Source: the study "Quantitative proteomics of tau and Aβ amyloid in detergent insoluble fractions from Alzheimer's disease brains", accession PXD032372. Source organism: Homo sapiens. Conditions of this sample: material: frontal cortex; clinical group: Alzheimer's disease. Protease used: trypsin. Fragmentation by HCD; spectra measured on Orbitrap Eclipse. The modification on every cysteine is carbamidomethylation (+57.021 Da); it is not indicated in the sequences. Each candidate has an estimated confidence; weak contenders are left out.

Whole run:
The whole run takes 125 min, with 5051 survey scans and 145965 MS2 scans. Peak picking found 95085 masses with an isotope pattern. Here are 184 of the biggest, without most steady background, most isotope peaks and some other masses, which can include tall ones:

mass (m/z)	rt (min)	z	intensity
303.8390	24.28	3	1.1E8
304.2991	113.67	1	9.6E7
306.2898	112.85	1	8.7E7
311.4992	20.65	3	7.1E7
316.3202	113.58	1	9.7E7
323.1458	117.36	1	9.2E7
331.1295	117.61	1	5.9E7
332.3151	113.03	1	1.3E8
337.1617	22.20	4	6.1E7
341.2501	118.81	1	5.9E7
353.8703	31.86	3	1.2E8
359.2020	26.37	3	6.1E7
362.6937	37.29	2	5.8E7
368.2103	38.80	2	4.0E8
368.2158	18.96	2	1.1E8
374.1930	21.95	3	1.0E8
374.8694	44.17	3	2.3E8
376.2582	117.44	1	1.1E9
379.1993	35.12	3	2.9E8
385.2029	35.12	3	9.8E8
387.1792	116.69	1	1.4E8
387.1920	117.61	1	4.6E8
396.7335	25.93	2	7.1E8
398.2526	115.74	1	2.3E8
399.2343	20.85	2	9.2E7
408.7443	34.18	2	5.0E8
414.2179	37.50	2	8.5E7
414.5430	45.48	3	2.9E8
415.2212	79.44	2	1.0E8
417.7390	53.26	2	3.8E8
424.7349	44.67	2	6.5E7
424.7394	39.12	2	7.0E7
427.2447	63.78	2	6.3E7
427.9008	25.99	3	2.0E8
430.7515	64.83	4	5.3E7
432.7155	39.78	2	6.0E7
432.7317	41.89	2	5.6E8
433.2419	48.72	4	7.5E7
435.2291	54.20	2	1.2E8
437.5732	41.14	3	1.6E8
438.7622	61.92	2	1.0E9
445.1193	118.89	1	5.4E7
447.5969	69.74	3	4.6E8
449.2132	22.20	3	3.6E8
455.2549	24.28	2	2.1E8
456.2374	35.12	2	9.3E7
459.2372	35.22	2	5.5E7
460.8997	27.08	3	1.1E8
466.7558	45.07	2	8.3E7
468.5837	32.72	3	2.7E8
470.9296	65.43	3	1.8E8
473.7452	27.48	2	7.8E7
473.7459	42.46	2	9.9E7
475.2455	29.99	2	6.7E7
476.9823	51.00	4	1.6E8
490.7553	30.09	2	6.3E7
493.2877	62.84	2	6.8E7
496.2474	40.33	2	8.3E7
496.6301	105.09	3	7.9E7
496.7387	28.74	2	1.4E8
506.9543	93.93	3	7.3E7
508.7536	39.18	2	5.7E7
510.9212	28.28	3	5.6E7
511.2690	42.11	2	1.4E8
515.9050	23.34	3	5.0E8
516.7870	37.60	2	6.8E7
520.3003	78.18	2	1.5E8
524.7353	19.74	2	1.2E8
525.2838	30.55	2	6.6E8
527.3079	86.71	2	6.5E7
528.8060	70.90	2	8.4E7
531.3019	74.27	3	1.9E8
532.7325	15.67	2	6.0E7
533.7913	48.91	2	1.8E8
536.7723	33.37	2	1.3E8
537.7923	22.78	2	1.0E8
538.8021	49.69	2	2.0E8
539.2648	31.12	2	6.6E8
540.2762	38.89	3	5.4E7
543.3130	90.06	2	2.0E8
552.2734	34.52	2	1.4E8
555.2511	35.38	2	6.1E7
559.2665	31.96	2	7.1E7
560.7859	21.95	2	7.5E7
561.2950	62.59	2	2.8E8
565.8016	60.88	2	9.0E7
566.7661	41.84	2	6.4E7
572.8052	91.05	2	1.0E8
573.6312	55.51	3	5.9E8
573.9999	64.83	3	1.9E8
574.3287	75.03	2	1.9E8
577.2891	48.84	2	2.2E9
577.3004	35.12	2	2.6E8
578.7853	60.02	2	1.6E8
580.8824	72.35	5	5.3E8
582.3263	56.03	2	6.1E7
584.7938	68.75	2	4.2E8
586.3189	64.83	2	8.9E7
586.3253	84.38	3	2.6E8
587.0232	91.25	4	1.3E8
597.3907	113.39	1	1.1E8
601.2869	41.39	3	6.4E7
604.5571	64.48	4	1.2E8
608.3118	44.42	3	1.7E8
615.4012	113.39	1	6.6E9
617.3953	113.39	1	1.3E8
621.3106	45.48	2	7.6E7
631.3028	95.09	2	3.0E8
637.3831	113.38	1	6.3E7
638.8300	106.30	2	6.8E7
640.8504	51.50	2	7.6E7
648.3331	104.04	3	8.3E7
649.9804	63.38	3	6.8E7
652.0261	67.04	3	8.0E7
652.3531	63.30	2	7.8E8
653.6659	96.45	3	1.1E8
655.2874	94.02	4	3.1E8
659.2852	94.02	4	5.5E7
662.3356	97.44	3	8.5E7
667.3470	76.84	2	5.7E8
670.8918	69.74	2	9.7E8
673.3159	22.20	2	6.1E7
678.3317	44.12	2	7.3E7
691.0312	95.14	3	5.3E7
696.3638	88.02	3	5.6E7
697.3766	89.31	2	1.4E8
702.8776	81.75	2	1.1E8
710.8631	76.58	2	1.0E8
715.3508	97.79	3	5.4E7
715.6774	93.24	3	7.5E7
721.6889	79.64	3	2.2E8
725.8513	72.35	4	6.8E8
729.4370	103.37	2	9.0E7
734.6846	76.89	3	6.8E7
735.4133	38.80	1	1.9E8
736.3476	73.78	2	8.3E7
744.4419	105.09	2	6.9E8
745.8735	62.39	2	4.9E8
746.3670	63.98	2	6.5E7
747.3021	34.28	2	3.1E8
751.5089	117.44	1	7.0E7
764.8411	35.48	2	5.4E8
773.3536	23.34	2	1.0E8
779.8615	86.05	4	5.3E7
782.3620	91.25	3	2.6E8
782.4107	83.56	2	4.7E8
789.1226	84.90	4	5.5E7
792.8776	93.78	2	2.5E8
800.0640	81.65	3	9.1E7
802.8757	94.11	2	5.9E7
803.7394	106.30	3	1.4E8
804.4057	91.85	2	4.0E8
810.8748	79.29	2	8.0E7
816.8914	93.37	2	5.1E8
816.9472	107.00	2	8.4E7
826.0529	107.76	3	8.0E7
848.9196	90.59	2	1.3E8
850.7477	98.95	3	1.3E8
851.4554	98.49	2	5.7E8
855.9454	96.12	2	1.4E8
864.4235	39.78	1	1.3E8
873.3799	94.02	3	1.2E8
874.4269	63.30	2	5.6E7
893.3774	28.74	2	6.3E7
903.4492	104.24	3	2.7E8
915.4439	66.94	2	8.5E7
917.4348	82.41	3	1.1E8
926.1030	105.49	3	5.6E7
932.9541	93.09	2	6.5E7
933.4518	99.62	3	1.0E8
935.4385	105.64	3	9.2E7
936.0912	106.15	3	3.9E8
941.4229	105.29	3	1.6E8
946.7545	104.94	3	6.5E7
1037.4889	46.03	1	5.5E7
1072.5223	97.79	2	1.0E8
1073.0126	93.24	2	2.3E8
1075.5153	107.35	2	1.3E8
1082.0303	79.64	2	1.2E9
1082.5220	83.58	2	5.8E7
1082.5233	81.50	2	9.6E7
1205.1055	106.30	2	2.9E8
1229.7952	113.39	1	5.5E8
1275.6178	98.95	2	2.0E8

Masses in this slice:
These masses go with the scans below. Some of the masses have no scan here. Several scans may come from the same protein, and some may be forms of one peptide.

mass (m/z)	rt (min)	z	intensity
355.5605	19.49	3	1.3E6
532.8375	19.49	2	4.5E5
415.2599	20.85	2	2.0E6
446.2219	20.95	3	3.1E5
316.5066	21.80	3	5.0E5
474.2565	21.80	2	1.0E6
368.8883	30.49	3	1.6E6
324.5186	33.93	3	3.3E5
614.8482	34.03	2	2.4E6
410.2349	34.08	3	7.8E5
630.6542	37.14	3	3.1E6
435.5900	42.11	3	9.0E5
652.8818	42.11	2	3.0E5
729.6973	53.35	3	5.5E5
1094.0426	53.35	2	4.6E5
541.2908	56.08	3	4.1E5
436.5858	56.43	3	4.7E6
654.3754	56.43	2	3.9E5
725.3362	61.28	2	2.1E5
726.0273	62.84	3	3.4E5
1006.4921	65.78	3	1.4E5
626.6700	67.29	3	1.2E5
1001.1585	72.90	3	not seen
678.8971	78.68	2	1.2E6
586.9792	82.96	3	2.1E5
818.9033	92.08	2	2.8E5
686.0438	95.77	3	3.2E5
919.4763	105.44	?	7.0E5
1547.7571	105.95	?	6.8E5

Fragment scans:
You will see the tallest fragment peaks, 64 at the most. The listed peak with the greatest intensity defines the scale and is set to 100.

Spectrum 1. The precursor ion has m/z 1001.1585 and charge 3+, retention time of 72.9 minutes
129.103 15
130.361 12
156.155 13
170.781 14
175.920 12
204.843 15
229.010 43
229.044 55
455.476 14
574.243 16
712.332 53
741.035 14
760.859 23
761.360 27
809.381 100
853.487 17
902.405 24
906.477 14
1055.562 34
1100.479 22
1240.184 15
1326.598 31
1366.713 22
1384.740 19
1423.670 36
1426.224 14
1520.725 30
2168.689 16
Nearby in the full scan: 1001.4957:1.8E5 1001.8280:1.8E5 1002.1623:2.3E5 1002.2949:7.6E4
Assigned peaks: {"y8": 902.405, "y12": 1326.598, "y13": 1423.670, "y13 2+": 712.332, "y14": 1520.725, "y14 2+": 760.859, "y15 2+": 809.381, "b8": 853.487, "b10": 1055.562, "b13": 1384.740, "y1-H2O": 129.103, "b13-H2O": 1366.713, "y14 2+ isotope": 761.360}
Suggested sequence: KAPQSLEVMAIESPPPPEPTPADCQSPK [fairly high]

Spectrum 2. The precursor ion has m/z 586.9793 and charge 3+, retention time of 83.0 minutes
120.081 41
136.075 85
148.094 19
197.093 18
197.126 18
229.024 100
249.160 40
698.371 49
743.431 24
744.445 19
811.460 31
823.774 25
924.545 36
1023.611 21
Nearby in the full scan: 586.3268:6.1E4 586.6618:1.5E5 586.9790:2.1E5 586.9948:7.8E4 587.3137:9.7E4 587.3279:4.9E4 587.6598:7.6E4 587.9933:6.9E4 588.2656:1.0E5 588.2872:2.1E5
Assigned peaks: {"y6": 698.371, "y7": 811.460, "y8": 924.545, "y9": 1023.611, "a2": 249.160, "imm(Y)": 136.075}
Suggested sequence: IYSGEGEVLLMAHALR [fairly high]

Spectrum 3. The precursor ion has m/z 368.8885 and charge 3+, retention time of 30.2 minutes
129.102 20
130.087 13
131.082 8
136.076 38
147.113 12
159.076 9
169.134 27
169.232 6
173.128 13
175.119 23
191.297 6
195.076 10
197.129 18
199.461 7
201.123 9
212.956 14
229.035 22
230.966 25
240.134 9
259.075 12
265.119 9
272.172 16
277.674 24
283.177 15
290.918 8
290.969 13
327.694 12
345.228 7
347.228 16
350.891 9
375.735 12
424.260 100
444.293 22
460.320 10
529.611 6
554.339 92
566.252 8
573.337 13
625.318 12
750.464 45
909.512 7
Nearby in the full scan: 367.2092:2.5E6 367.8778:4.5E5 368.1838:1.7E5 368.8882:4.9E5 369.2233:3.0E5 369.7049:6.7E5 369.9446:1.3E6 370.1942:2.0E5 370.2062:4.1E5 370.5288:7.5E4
Assigned peaks: {"y1": 175.119, "y2": 272.172, "y5": 554.339, "y5 2+": 277.674, "y7": 750.464, "y7 2+": 375.735, "y8 2+": 424.260, "y8 3+": 283.177, "b2": 159.076, "b3-H2O": 240.134, "a2": 131.082, "int. VP-CO": 169.134, "int. VP": 197.129}
Suggested sequence: ASVPPVPGKPR [high]

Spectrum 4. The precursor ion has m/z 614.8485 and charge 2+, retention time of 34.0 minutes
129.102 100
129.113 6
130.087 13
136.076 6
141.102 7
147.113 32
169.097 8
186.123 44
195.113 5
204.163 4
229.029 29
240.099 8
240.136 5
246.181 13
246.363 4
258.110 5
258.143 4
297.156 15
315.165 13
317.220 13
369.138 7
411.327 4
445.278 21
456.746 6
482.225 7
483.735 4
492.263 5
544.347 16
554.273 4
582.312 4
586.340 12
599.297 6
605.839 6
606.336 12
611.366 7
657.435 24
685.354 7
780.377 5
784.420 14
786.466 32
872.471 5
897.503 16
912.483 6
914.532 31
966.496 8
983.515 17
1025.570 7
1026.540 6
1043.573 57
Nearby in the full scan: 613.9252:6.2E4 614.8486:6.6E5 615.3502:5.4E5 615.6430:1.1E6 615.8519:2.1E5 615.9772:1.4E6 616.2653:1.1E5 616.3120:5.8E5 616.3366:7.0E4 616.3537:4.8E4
Assigned peaks: {"y1": 147.113, "y2": 246.181, "y3": 317.220, "y4": 445.278, "y5": 544.347, "y6": 657.435, "y7": 786.466, "y8": 914.532, "y9": 1043.573, "y10 2+": 586.340, "b2": 186.123, "b3": 315.165, "b6": 685.354, "b7": 784.420, "b8": 912.483, "b8 2+": 456.746, "b9": 983.515, "b9 2+": 492.263, "y1-H2O": 129.102, "y1-NH3": 130.087, "y8-NH3": 897.503, "y9-H2O": 1025.570, "y9-NH3": 1026.540, "b2-NH3": 169.097, "b3-H2O": 297.156, "b9-NH3": 966.496, "parent-H2O 2+": 605.839, "parent-NH3 2+": 606.336, "int. EQ-H2O": 240.099, "int. KE-H2O": 240.136, "int. EQ": 258.110, "int. KE": 258.143}
Suggested sequence: GKEQELVQAVK [high]

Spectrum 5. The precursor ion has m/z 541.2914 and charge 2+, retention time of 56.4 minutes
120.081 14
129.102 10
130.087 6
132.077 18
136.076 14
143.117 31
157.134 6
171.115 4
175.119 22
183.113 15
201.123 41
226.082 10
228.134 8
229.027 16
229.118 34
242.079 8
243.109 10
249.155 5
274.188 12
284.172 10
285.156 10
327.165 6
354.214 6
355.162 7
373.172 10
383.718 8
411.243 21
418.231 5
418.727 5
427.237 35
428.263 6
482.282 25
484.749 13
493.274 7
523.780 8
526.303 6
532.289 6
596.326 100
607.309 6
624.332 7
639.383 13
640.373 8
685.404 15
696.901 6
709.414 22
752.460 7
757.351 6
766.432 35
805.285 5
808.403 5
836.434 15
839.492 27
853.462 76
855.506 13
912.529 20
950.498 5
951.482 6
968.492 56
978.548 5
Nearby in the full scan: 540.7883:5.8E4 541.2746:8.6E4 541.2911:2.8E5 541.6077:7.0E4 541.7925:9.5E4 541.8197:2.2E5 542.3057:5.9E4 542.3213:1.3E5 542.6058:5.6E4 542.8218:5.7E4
Assigned peaks: {"y1": 175.119, "y2": 274.188, "y3": 411.243, "y4": 482.282, "y5": 596.326, "y6": 709.414, "y7": 766.432, "y7 2+": 383.718, "y8": 853.462, "y8 2+": 427.237, "y9": 968.492, "y9 2+": 484.749, "b2": 229.118, "b4": 373.172, "b8": 808.403, "y8-NH3": 836.434, "y8-H2O 2+": 418.231, "y8-NH3 2+": 418.727, "b4-H2O": 355.162, "a2": 201.123, "parent-H2O 2+": 532.289, "int. GI-CO": 143.117, "int. GI": 171.115, "int. IN": 228.134, "int. GIN": 285.156}
Suggested sequence: LDSGINAHVR [high]

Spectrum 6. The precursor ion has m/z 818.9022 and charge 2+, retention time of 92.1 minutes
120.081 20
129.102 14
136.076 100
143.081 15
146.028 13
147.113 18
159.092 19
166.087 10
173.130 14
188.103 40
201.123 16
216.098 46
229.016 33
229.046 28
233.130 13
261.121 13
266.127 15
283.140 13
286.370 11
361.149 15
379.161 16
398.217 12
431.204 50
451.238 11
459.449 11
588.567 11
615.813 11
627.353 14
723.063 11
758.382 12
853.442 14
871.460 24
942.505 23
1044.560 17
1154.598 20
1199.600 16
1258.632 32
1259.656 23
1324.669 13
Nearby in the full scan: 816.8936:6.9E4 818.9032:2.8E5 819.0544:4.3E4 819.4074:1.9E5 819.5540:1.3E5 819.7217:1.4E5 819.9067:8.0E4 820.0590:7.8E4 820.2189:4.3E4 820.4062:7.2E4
Assigned peaks: {"y1": 166.087, "y3": 431.204, "y6": 758.382, "y7": 871.460, "y8": 942.505, "y11": 1258.632, "b2": 216.098, "b3": 379.161, "b3-H2O": 361.149, "a2": 188.103, "int. HQ": 266.127, "imm(F)": 120.081, "imm(Y)": 136.076}
Suggested sequence: NTYSQTALDIVHQF [high]

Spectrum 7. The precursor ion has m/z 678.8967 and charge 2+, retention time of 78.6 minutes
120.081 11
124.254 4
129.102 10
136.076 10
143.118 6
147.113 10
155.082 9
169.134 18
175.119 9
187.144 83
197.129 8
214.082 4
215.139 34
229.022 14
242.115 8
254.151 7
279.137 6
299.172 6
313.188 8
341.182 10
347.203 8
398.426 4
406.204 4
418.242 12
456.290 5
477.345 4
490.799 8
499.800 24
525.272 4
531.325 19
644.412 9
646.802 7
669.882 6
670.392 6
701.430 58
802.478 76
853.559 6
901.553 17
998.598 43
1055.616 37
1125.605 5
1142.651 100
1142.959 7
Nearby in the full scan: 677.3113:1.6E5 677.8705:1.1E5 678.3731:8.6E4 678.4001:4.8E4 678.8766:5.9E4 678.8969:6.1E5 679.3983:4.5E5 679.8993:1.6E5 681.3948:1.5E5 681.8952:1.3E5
Assigned peaks: {"y1": 175.119, "y3": 347.203, "y4": 418.242, "y5": 531.325, "y6": 644.412, "y7": 701.430, "y8": 802.478, "y9": 901.553, "y10": 998.598, "y10 2+": 499.800, "y11": 1055.616, "y12": 1142.651, "b2": 215.139, "y10-H2O 2+": 490.799, "b2-H2O": 197.129, "b4-H2O": 341.182, "a2": 187.144, "int. GP": 155.082, "int. SGP": 242.115, "int. GPV": 254.151}
Suggested sequence: TLSGPVTGLLATAR [high]

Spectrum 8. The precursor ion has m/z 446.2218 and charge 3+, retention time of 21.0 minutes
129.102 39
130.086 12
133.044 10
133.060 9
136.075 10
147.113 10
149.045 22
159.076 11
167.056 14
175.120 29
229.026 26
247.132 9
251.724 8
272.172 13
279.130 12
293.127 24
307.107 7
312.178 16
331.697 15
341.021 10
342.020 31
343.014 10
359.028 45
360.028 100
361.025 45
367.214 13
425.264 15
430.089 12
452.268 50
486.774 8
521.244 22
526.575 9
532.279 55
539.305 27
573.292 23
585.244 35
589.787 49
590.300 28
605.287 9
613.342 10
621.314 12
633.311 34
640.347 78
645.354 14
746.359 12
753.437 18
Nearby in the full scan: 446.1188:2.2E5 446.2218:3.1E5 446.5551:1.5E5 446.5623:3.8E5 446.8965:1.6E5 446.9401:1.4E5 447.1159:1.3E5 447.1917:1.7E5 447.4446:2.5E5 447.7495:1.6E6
Assigned peaks: {"y1": 175.120, "y2": 272.172, "y5 2+": 331.697, "y6 2+": 367.214, "y8 2+": 452.268, "y9 2+": 532.279, "y10 2+": 589.787, "y11 2+": 633.311, "b2": 159.076, "y5-NH3": 645.354, "imm(C(cam))": 133.044}
Suggested sequence: ASDCGLAPHRPR [high]
Likely interfering peptide: KM(+15.99)GDHLTNLHR [z=3] - y2 312.178, y3 425.264, y4 539.305, b5 585.244, y6 753.437

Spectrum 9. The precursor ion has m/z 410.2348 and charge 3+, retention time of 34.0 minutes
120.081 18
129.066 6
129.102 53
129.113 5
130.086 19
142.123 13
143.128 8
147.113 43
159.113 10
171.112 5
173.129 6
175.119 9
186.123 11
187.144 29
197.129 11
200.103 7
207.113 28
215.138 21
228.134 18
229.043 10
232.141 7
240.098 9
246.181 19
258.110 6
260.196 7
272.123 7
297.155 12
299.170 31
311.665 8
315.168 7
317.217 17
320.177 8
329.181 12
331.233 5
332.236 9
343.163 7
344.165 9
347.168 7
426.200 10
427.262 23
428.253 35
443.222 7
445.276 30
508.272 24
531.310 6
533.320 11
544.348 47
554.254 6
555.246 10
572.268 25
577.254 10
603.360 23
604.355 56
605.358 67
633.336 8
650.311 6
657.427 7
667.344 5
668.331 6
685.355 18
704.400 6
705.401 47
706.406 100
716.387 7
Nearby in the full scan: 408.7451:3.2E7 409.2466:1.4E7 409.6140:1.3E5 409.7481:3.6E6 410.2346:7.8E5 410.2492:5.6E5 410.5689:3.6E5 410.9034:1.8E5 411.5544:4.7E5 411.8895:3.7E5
Same neutral mass as scan 4, at another charge and at about the same time. Recurring here: scan 4's b3, b6, y1, y2, y3, y4, y5 and y6.
Assigned peaks: {"y1": 147.113, "y2": 246.181, "y3": 317.217, "y3 2+": 159.113, "y4": 445.276, "y5": 544.348, "y6": 657.427, "b2": 186.123, "b3": 315.168, "b4": 443.222, "b5": 572.268, "b6": 685.355, "y1-H2O": 129.102, "y1-NH3": 130.086, "y4-NH3": 428.253, "b3-H2O": 297.155, "b4-NH3": 426.200, "b5-H2O": 554.254, "b5-NH3": 555.246, "b6-H2O": 667.344, "b6-NH3": 668.331, "int. VQA": 299.170}
Suggested sequence: GKEQELVQAVK [high]

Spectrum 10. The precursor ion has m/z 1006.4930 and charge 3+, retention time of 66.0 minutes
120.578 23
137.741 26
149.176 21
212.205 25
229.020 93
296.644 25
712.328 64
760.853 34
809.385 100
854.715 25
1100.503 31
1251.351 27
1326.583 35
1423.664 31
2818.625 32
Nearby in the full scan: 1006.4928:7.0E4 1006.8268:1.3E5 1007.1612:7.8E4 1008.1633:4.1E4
Compared with scan 1, the neutral mass is about 16.00 Da heavier. Shared peaks include that scan's y12, y13, y13 2+, y14 2+ and y15 2+.
Assigned peaks: {"y10": 1100.503, "y12": 1326.583, "y13": 1423.664, "y13 2+": 712.328, "y14 2+": 760.853, "y15 2+": 809.385}
Suggested sequence: KAPQSLEVM(+15.99)AIESPPPPEPTPADCQSPK [low]

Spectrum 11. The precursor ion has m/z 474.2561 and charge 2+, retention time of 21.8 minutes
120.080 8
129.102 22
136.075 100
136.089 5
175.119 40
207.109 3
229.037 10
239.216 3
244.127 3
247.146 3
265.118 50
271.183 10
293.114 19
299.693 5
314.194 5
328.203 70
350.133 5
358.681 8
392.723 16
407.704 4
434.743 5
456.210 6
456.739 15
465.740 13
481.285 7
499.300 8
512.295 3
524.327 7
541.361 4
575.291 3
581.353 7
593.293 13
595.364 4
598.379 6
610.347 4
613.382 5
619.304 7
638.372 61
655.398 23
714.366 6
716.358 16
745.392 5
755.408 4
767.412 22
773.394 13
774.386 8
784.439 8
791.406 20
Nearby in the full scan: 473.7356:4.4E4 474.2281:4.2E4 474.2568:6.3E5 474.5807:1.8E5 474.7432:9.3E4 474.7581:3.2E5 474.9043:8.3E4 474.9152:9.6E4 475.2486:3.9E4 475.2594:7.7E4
Assigned peaks: {"y1": 175.119, "y4": 541.361, "y4 2+": 271.183, "y5": 598.379, "y5 2+": 299.693, "y6": 655.398, "y6 2+": 328.203, "y7": 784.439, "y7 2+": 392.723, "b2": 293.114, "b3": 350.133, "b7": 773.394, "y2-NH3": 314.194, "y4-NH3": 524.327, "y5-NH3": 581.353, "y6-NH3": 638.372, "y7-NH3": 767.412, "a2": 265.118, "parent-NH3 2+": 465.740, "imm(Y)": 136.075}
Suggested sequence: YEGGPLRR [high]

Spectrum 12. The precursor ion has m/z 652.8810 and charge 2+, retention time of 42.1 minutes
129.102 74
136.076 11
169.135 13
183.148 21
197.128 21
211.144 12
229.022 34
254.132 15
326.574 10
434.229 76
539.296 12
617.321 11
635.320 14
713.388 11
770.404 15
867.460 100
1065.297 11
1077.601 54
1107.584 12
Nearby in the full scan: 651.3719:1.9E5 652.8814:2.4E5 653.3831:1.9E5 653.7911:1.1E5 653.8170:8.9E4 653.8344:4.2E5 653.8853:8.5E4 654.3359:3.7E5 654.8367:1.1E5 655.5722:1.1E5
Assigned peaks: {"y7": 713.388, "y8": 770.404, "y9": 867.460, "y9 2+": 434.229, "y11": 1077.601, "y11 2+": 539.296, "y1-H2O": 129.102, "b2-NH3": 211.144, "int. VP-CO": 169.135, "int. VP": 197.128}
Suggested sequence: KVPLPGPGSPEVK [fairly high]

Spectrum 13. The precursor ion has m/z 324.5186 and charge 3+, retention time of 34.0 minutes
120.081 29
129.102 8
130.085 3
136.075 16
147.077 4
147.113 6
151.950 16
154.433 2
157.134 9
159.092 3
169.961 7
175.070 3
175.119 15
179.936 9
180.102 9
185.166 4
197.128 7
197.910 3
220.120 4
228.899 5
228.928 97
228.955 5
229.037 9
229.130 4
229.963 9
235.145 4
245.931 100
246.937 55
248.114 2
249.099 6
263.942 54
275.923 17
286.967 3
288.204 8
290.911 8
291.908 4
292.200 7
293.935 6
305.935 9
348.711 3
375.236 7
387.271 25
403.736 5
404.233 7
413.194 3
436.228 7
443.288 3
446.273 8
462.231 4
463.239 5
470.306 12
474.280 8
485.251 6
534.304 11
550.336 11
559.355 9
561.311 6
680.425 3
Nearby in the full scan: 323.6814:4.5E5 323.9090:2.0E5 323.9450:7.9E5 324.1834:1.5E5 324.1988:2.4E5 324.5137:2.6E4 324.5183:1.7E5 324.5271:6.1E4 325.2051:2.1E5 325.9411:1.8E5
Assigned peaks: {"y1": 175.119, "y2": 288.204, "y3": 375.236, "y4": 446.273, "y5": 559.355, "y6 2+": 348.711, "b3": 413.194, "y7-H2O 2+": 403.736, "imm(F)": 120.081}
Suggested sequence: FQHLASLR [fairly high]

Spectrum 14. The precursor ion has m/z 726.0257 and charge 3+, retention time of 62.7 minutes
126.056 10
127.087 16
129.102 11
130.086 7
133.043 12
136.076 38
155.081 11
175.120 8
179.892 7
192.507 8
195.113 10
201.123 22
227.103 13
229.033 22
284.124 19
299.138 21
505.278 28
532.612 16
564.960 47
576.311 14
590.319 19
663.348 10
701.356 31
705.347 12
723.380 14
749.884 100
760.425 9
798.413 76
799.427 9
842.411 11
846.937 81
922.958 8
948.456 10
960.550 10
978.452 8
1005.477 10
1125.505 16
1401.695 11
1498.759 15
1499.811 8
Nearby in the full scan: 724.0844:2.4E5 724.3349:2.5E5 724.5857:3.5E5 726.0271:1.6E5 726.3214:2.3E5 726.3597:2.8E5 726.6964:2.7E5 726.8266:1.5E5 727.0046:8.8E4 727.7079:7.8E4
Assigned peaks: {"y1": 175.120, "y6": 590.319, "y7": 705.347, "y8": 842.411, "y9": 1005.477, "y13": 1401.695, "y13 2+": 701.356, "y14": 1498.759, "y14 2+": 749.884, "y15 2+": 798.413, "y16 2+": 846.937, "int. GP-CO": 127.087, "int. GP": 155.081, "int. PP": 195.113, "int. LS": 201.123, "int. PE": 227.103, "int. GPE": 284.124, "imm(Y)": 136.076}
Suggested sequence: EAGPEPPPPLSVYHN(+0.98)GTGTVR [fairly high]

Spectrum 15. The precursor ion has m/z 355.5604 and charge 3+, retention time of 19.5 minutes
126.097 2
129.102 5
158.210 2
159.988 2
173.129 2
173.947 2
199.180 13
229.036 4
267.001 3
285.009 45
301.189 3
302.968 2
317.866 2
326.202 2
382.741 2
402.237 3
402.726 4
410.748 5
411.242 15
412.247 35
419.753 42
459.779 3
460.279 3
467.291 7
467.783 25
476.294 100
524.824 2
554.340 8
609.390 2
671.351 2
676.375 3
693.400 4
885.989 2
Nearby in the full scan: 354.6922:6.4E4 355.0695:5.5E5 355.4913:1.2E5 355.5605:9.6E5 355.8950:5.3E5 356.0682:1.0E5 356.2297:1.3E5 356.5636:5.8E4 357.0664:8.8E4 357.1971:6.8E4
Assigned peaks: {"y3": 301.189, "y5": 554.340, "y7 2+": 419.753, "y8 2+": 476.294, "y8 3+": 317.866, "b6 2+": 382.741, "b8 2+": 459.779, "y1-H2O": 129.102, "y7-NH3 2+": 411.242, "y8-NH3 2+": 467.783, "a2": 199.180, "b8 2+ isotope": 460.279}
Suggested sequence: LLQRPRPGK [high]

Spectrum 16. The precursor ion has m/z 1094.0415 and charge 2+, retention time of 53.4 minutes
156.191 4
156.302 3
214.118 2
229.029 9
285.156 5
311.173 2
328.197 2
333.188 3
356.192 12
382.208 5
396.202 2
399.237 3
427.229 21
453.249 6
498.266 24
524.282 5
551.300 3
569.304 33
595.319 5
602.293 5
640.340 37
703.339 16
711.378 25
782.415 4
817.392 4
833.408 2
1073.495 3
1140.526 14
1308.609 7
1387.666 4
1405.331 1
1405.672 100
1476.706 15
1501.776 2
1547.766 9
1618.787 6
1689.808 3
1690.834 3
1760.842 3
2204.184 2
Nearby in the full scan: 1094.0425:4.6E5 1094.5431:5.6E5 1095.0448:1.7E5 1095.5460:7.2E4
Assigned peaks: {"y3": 333.188, "y6": 602.293, "y12": 1140.526, "y14": 1308.609, "y15": 1405.672, "y15 2+": 703.339, "y16": 1476.706, "y18": 1618.787, "y19": 1689.808, "y20": 1760.842, "b3": 214.118, "b4": 285.156, "b5": 356.192, "b6": 427.229, "b7": 498.266, "b8": 569.304, "b9": 640.340, "b10": 711.378, "b11": 782.415, "y15-H2O": 1387.666, "a5": 328.197, "a6": 399.237, "int. AAAP": 311.173}
Suggested sequence: AAAAAAAAAAAPPAPPEGASPGDSAR [high]

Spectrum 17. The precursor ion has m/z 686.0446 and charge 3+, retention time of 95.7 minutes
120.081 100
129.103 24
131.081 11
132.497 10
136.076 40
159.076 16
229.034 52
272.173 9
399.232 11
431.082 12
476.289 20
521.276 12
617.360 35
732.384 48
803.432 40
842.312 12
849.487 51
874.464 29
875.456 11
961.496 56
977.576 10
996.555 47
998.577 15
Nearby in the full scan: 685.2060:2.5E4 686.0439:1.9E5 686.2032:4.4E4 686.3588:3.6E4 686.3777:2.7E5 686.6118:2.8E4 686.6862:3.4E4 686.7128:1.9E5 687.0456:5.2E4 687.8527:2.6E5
Assigned peaks: {"y6": 617.360, "y7": 732.384, "y8": 803.432, "y9": 874.464, "y10": 961.496, "b4": 476.289, "b7": 849.487, "b8": 996.555, "y1-H2O": 129.103, "int. SA-CO": 131.081, "int. SA": 159.076, "int. PLYF": 521.276, "imm(F)": 120.081, "imm(Y)": 136.076}
Suggested sequence: KFSLPLYFVSAADGTNVVK [fairly high]

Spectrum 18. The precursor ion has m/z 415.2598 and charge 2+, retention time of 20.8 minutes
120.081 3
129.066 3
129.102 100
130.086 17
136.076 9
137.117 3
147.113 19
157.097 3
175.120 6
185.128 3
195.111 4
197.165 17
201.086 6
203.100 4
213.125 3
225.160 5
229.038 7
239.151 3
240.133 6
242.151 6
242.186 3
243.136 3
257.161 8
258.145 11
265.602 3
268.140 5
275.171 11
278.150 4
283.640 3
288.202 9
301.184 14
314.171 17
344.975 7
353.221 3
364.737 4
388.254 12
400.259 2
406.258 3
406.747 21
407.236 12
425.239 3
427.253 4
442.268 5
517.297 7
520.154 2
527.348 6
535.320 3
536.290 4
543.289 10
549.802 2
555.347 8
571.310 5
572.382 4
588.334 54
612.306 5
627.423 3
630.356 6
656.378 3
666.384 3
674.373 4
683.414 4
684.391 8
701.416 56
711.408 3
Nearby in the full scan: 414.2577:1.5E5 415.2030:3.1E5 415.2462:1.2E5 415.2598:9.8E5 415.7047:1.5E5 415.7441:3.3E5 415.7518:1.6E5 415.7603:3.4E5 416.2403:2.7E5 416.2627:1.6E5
Assigned peaks: {"y1": 147.113, "y2": 275.171, "y3": 388.254, "y4": 517.297, "y5": 588.334, "y6": 701.416, "b2": 242.186, "b4": 442.268, "b5": 555.347, "b6": 683.414, "y1-H2O": 129.102, "y1-NH3": 130.086, "y2-H2O": 257.161, "y2-NH3": 258.145, "y5-NH3": 571.310, "y6-NH3": 684.391, "b2-NH3": 225.160, "b4-NH3": 425.239, "b4-NH3 2+": 213.125, "b6-NH3": 666.384, "parent-H2O 2+": 406.258, "parent-NH3 2+": 406.747, "int. LA": 185.128, "int. AE": 201.086, "int. LQ": 242.151, "int. EL": 243.136, "int. LAE": 314.171, "int. LAEL": 427.253}
Suggested sequence: KLAELQK [high]

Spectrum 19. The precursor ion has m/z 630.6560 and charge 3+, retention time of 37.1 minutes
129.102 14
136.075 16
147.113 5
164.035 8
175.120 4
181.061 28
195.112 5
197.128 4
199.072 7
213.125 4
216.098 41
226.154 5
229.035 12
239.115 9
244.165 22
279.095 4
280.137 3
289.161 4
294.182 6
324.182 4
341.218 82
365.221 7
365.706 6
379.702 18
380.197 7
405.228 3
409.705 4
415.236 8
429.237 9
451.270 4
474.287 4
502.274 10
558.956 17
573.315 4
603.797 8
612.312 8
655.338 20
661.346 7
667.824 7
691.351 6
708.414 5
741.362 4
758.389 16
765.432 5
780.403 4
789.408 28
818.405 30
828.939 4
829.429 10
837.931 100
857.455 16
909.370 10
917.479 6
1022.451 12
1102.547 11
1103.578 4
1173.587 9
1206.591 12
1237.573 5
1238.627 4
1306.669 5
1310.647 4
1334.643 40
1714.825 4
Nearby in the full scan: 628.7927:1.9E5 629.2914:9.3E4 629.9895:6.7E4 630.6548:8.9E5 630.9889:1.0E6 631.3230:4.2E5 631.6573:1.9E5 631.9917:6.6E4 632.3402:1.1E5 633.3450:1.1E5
Assigned peaks: {"y1": 147.113, "y2": 244.165, "y3": 341.218, "y6": 655.338, "y7": 818.405, "y7 2+": 409.705, "y8": 917.479, "y10": 1102.547, "y11": 1173.587, "y12": 1310.647, "y13 2+": 691.351, "y15 2+": 789.408, "y16 2+": 837.931, "y16 3+": 558.956, "b2": 216.098, "y1-H2O": 129.102, "y2-H2O": 226.154, "y15-H2O 2+": 780.403, "b2-NH3": 199.072, "int. PP": 195.112, "int. PV": 197.128, "int. PPV": 294.182, "int. PPVA": 365.221, "int. PPVAH": 502.274, "int. PPVAHA": 573.315, "imm(Y)": 136.075}
Suggested sequence: SQPPVAHAGQVYGEQPPK [high]

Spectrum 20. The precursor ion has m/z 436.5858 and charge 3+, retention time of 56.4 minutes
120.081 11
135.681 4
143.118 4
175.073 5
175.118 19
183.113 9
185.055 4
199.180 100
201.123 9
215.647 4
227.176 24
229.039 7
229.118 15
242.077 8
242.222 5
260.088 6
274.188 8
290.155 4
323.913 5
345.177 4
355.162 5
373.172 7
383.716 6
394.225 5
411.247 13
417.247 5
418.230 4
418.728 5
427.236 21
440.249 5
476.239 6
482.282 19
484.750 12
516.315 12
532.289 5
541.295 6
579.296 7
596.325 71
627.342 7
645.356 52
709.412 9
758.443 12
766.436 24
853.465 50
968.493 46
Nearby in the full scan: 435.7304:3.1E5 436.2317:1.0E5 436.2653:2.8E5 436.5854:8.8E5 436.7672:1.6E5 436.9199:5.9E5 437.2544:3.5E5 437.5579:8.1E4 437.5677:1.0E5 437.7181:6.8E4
Relative to scan 5, this peptide measures about 226.17 Da heavier. Recurring here: scan 5's y5, y6, y7, y7 2+, y8, y8 2+, y9 and y9 2+.
Assigned peaks: {"y1": 175.118, "y2": 274.188, "y3": 411.247, "y4": 482.282, "y5": 596.325, "y6": 709.412, "y7": 766.436, "y7 2+": 383.716, "y8": 853.465, "y8 2+": 427.236, "y9": 968.493, "y9 2+": 484.750, "y10 2+": 541.295, "b2": 227.176, "y3-NH3": 394.225, "y5-NH3": 579.296, "y5-NH3 2+": 290.155, "y8-H2O 2+": 418.230, "y8-NH3 2+": 418.728, "y9-NH3 2+": 476.239, "y10-H2O 2+": 532.289, "a2": 199.180, "int. LD-CO": 201.123, "int. LD": 229.118, "int. DSG-H2O": 242.077, "int. DSG": 260.088, "int. LDSG": 373.172}
Suggested sequence: LLLDSGINAHVR [high]

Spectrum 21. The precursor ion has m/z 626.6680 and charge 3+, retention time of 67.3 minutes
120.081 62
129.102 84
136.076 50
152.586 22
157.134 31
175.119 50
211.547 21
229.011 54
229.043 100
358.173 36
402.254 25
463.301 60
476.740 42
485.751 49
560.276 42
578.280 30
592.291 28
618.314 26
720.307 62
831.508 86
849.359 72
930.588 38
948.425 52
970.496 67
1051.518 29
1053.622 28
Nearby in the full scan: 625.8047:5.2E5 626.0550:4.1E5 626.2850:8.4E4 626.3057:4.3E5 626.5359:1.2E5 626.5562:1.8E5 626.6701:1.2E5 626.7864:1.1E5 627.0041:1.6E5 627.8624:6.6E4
Assigned peaks: {"y1": 175.119, "y2 2+": 152.586, "y4": 560.276, "y5": 720.307, "y6": 849.359, "y7": 948.425, "b4": 463.301, "b8": 831.508, "b9": 930.588}
Suggested sequence: LVHIPTGLVVECQQER [high]

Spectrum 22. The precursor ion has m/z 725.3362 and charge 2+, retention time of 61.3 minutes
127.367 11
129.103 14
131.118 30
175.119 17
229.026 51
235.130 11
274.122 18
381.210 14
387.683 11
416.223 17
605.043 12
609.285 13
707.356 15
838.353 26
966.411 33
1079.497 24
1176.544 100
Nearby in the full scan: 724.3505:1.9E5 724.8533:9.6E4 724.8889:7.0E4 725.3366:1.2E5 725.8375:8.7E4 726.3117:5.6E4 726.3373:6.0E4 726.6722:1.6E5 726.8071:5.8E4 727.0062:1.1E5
Assigned peaks: {"y1": 175.119, "y6": 838.353, "y7": 966.411, "y8": 1079.497, "y9": 1176.544, "b2": 274.122}
Suggested sequence: ICPLQCICTER [high]

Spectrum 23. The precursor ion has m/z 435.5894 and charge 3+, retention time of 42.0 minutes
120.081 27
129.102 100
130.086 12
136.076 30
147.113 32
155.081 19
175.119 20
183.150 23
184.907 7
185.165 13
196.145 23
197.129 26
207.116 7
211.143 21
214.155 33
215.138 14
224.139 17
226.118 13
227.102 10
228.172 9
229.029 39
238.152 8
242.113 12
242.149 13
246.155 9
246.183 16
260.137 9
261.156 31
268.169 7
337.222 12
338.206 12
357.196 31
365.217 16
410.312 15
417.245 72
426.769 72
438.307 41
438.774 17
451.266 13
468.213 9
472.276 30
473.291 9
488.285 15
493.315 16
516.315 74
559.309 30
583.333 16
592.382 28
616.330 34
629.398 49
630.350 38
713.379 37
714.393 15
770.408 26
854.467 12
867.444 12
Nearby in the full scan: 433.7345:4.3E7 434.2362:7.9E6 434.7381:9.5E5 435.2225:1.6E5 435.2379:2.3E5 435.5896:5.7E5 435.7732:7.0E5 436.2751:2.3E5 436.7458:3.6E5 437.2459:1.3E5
Assigned peaks: {"y1": 147.113, "y2": 246.183, "y4": 472.276, "y5": 559.309, "y6": 616.330, "y7": 713.379, "y7 2+": 357.196, "y8": 770.408, "b2": 228.172, "b4": 438.307, "b6": 592.382, "b9 2+": 417.245, "y1-H2O": 129.102, "y1-NH3": 130.086, "b2-NH3": 211.143, "b8-NH3 2+": 365.217, "a4": 410.312, "int. PGS": 242.113, "int. PGSPE": 468.213}
Suggested sequence: KVPLPGPGSPEVK [high]

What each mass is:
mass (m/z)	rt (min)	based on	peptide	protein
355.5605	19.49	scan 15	LLQRPRPGK	CASKIN1
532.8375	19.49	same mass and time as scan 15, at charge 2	LLQRPRPGK	CASKIN1
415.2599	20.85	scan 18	KLAELQK	CASKIN1
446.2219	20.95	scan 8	ASDCGLAPHRPR	SH2D5
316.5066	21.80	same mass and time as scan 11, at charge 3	YEGGPLRR	CASKIN1
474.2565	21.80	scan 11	YEGGPLRR	CASKIN1
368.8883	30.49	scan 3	ASVPPVPGKPR	CASKIN1
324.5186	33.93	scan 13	FQHLASLR	LRRC14
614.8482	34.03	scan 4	GKEQELVQAVK	CASKIN1
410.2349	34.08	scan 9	GKEQELVQAVK	CASKIN1
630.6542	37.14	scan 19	SQPPVAHAGQVYGEQPPK	CASKIN1
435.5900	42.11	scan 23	KVPLPGPGSPEVK	CASKIN1
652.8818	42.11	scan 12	KVPLPGPGSPEVK	CASKIN1
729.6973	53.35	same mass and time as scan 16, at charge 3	AAAAAAAAAAAPPAPPEGASPGDSAR	CASKIN1
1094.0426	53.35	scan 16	AAAAAAAAAAAPPAPPEGASPGDSAR	CASKIN1
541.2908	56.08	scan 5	LDSGINAHVR	CASKIN1
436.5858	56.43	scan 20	LLLDSGINAHVR	CASKIN1
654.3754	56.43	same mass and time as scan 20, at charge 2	LLLDSGINAHVR	CASKIN1
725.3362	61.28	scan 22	ICPLQCICTER	OMG
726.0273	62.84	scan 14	EAGPEPPPPLSVYHN(+0.98)GTGTVR	CASKIN1
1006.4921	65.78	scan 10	KAPQSLEVM(+15.99)AIESPPPPEPTPADCQSPK (uncertain)	CASKIN1, if the peptide is right
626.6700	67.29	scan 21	LVHIPTGLVVECQQER	MTRF1
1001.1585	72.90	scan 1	KAPQSLEVMAIESPPPPEPTPADCQSPK	CASKIN1
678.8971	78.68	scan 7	TLSGPVTGLLATAR	CASKIN1
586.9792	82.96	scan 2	IYSGEGEVLLMAHALR	SH2D5
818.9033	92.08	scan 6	NTYSQTALDIVHQF	CASKIN1
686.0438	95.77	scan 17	KFSLPLYFVSAADGTNVVK	RABL2A (or a close relative)
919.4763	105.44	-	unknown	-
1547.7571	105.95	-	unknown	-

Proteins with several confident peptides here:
- Scans 1, 3, 4, 5, 6, 7, 9, 11, 12, 14, 15, 16, 18, 19, 20 and 23: 14 peptides of Caskin-1 (CASKIN1, Q8WXD9). These scans cover residues 2-12, 22-30, 239-264, 446-463, 601-607, 613-648, 754-764, 1065-1078, 1158-1178, 1249-1261 and 1345-1370 of its 1431 residues. Scan 10 may belong here too.
- Scans 2 and 8: 2 peptides of SH2 domain-containing protein 5 (SH2D5, Q6ZV89). These scans cover residues 11-22 and 75-90 of its 423 residues.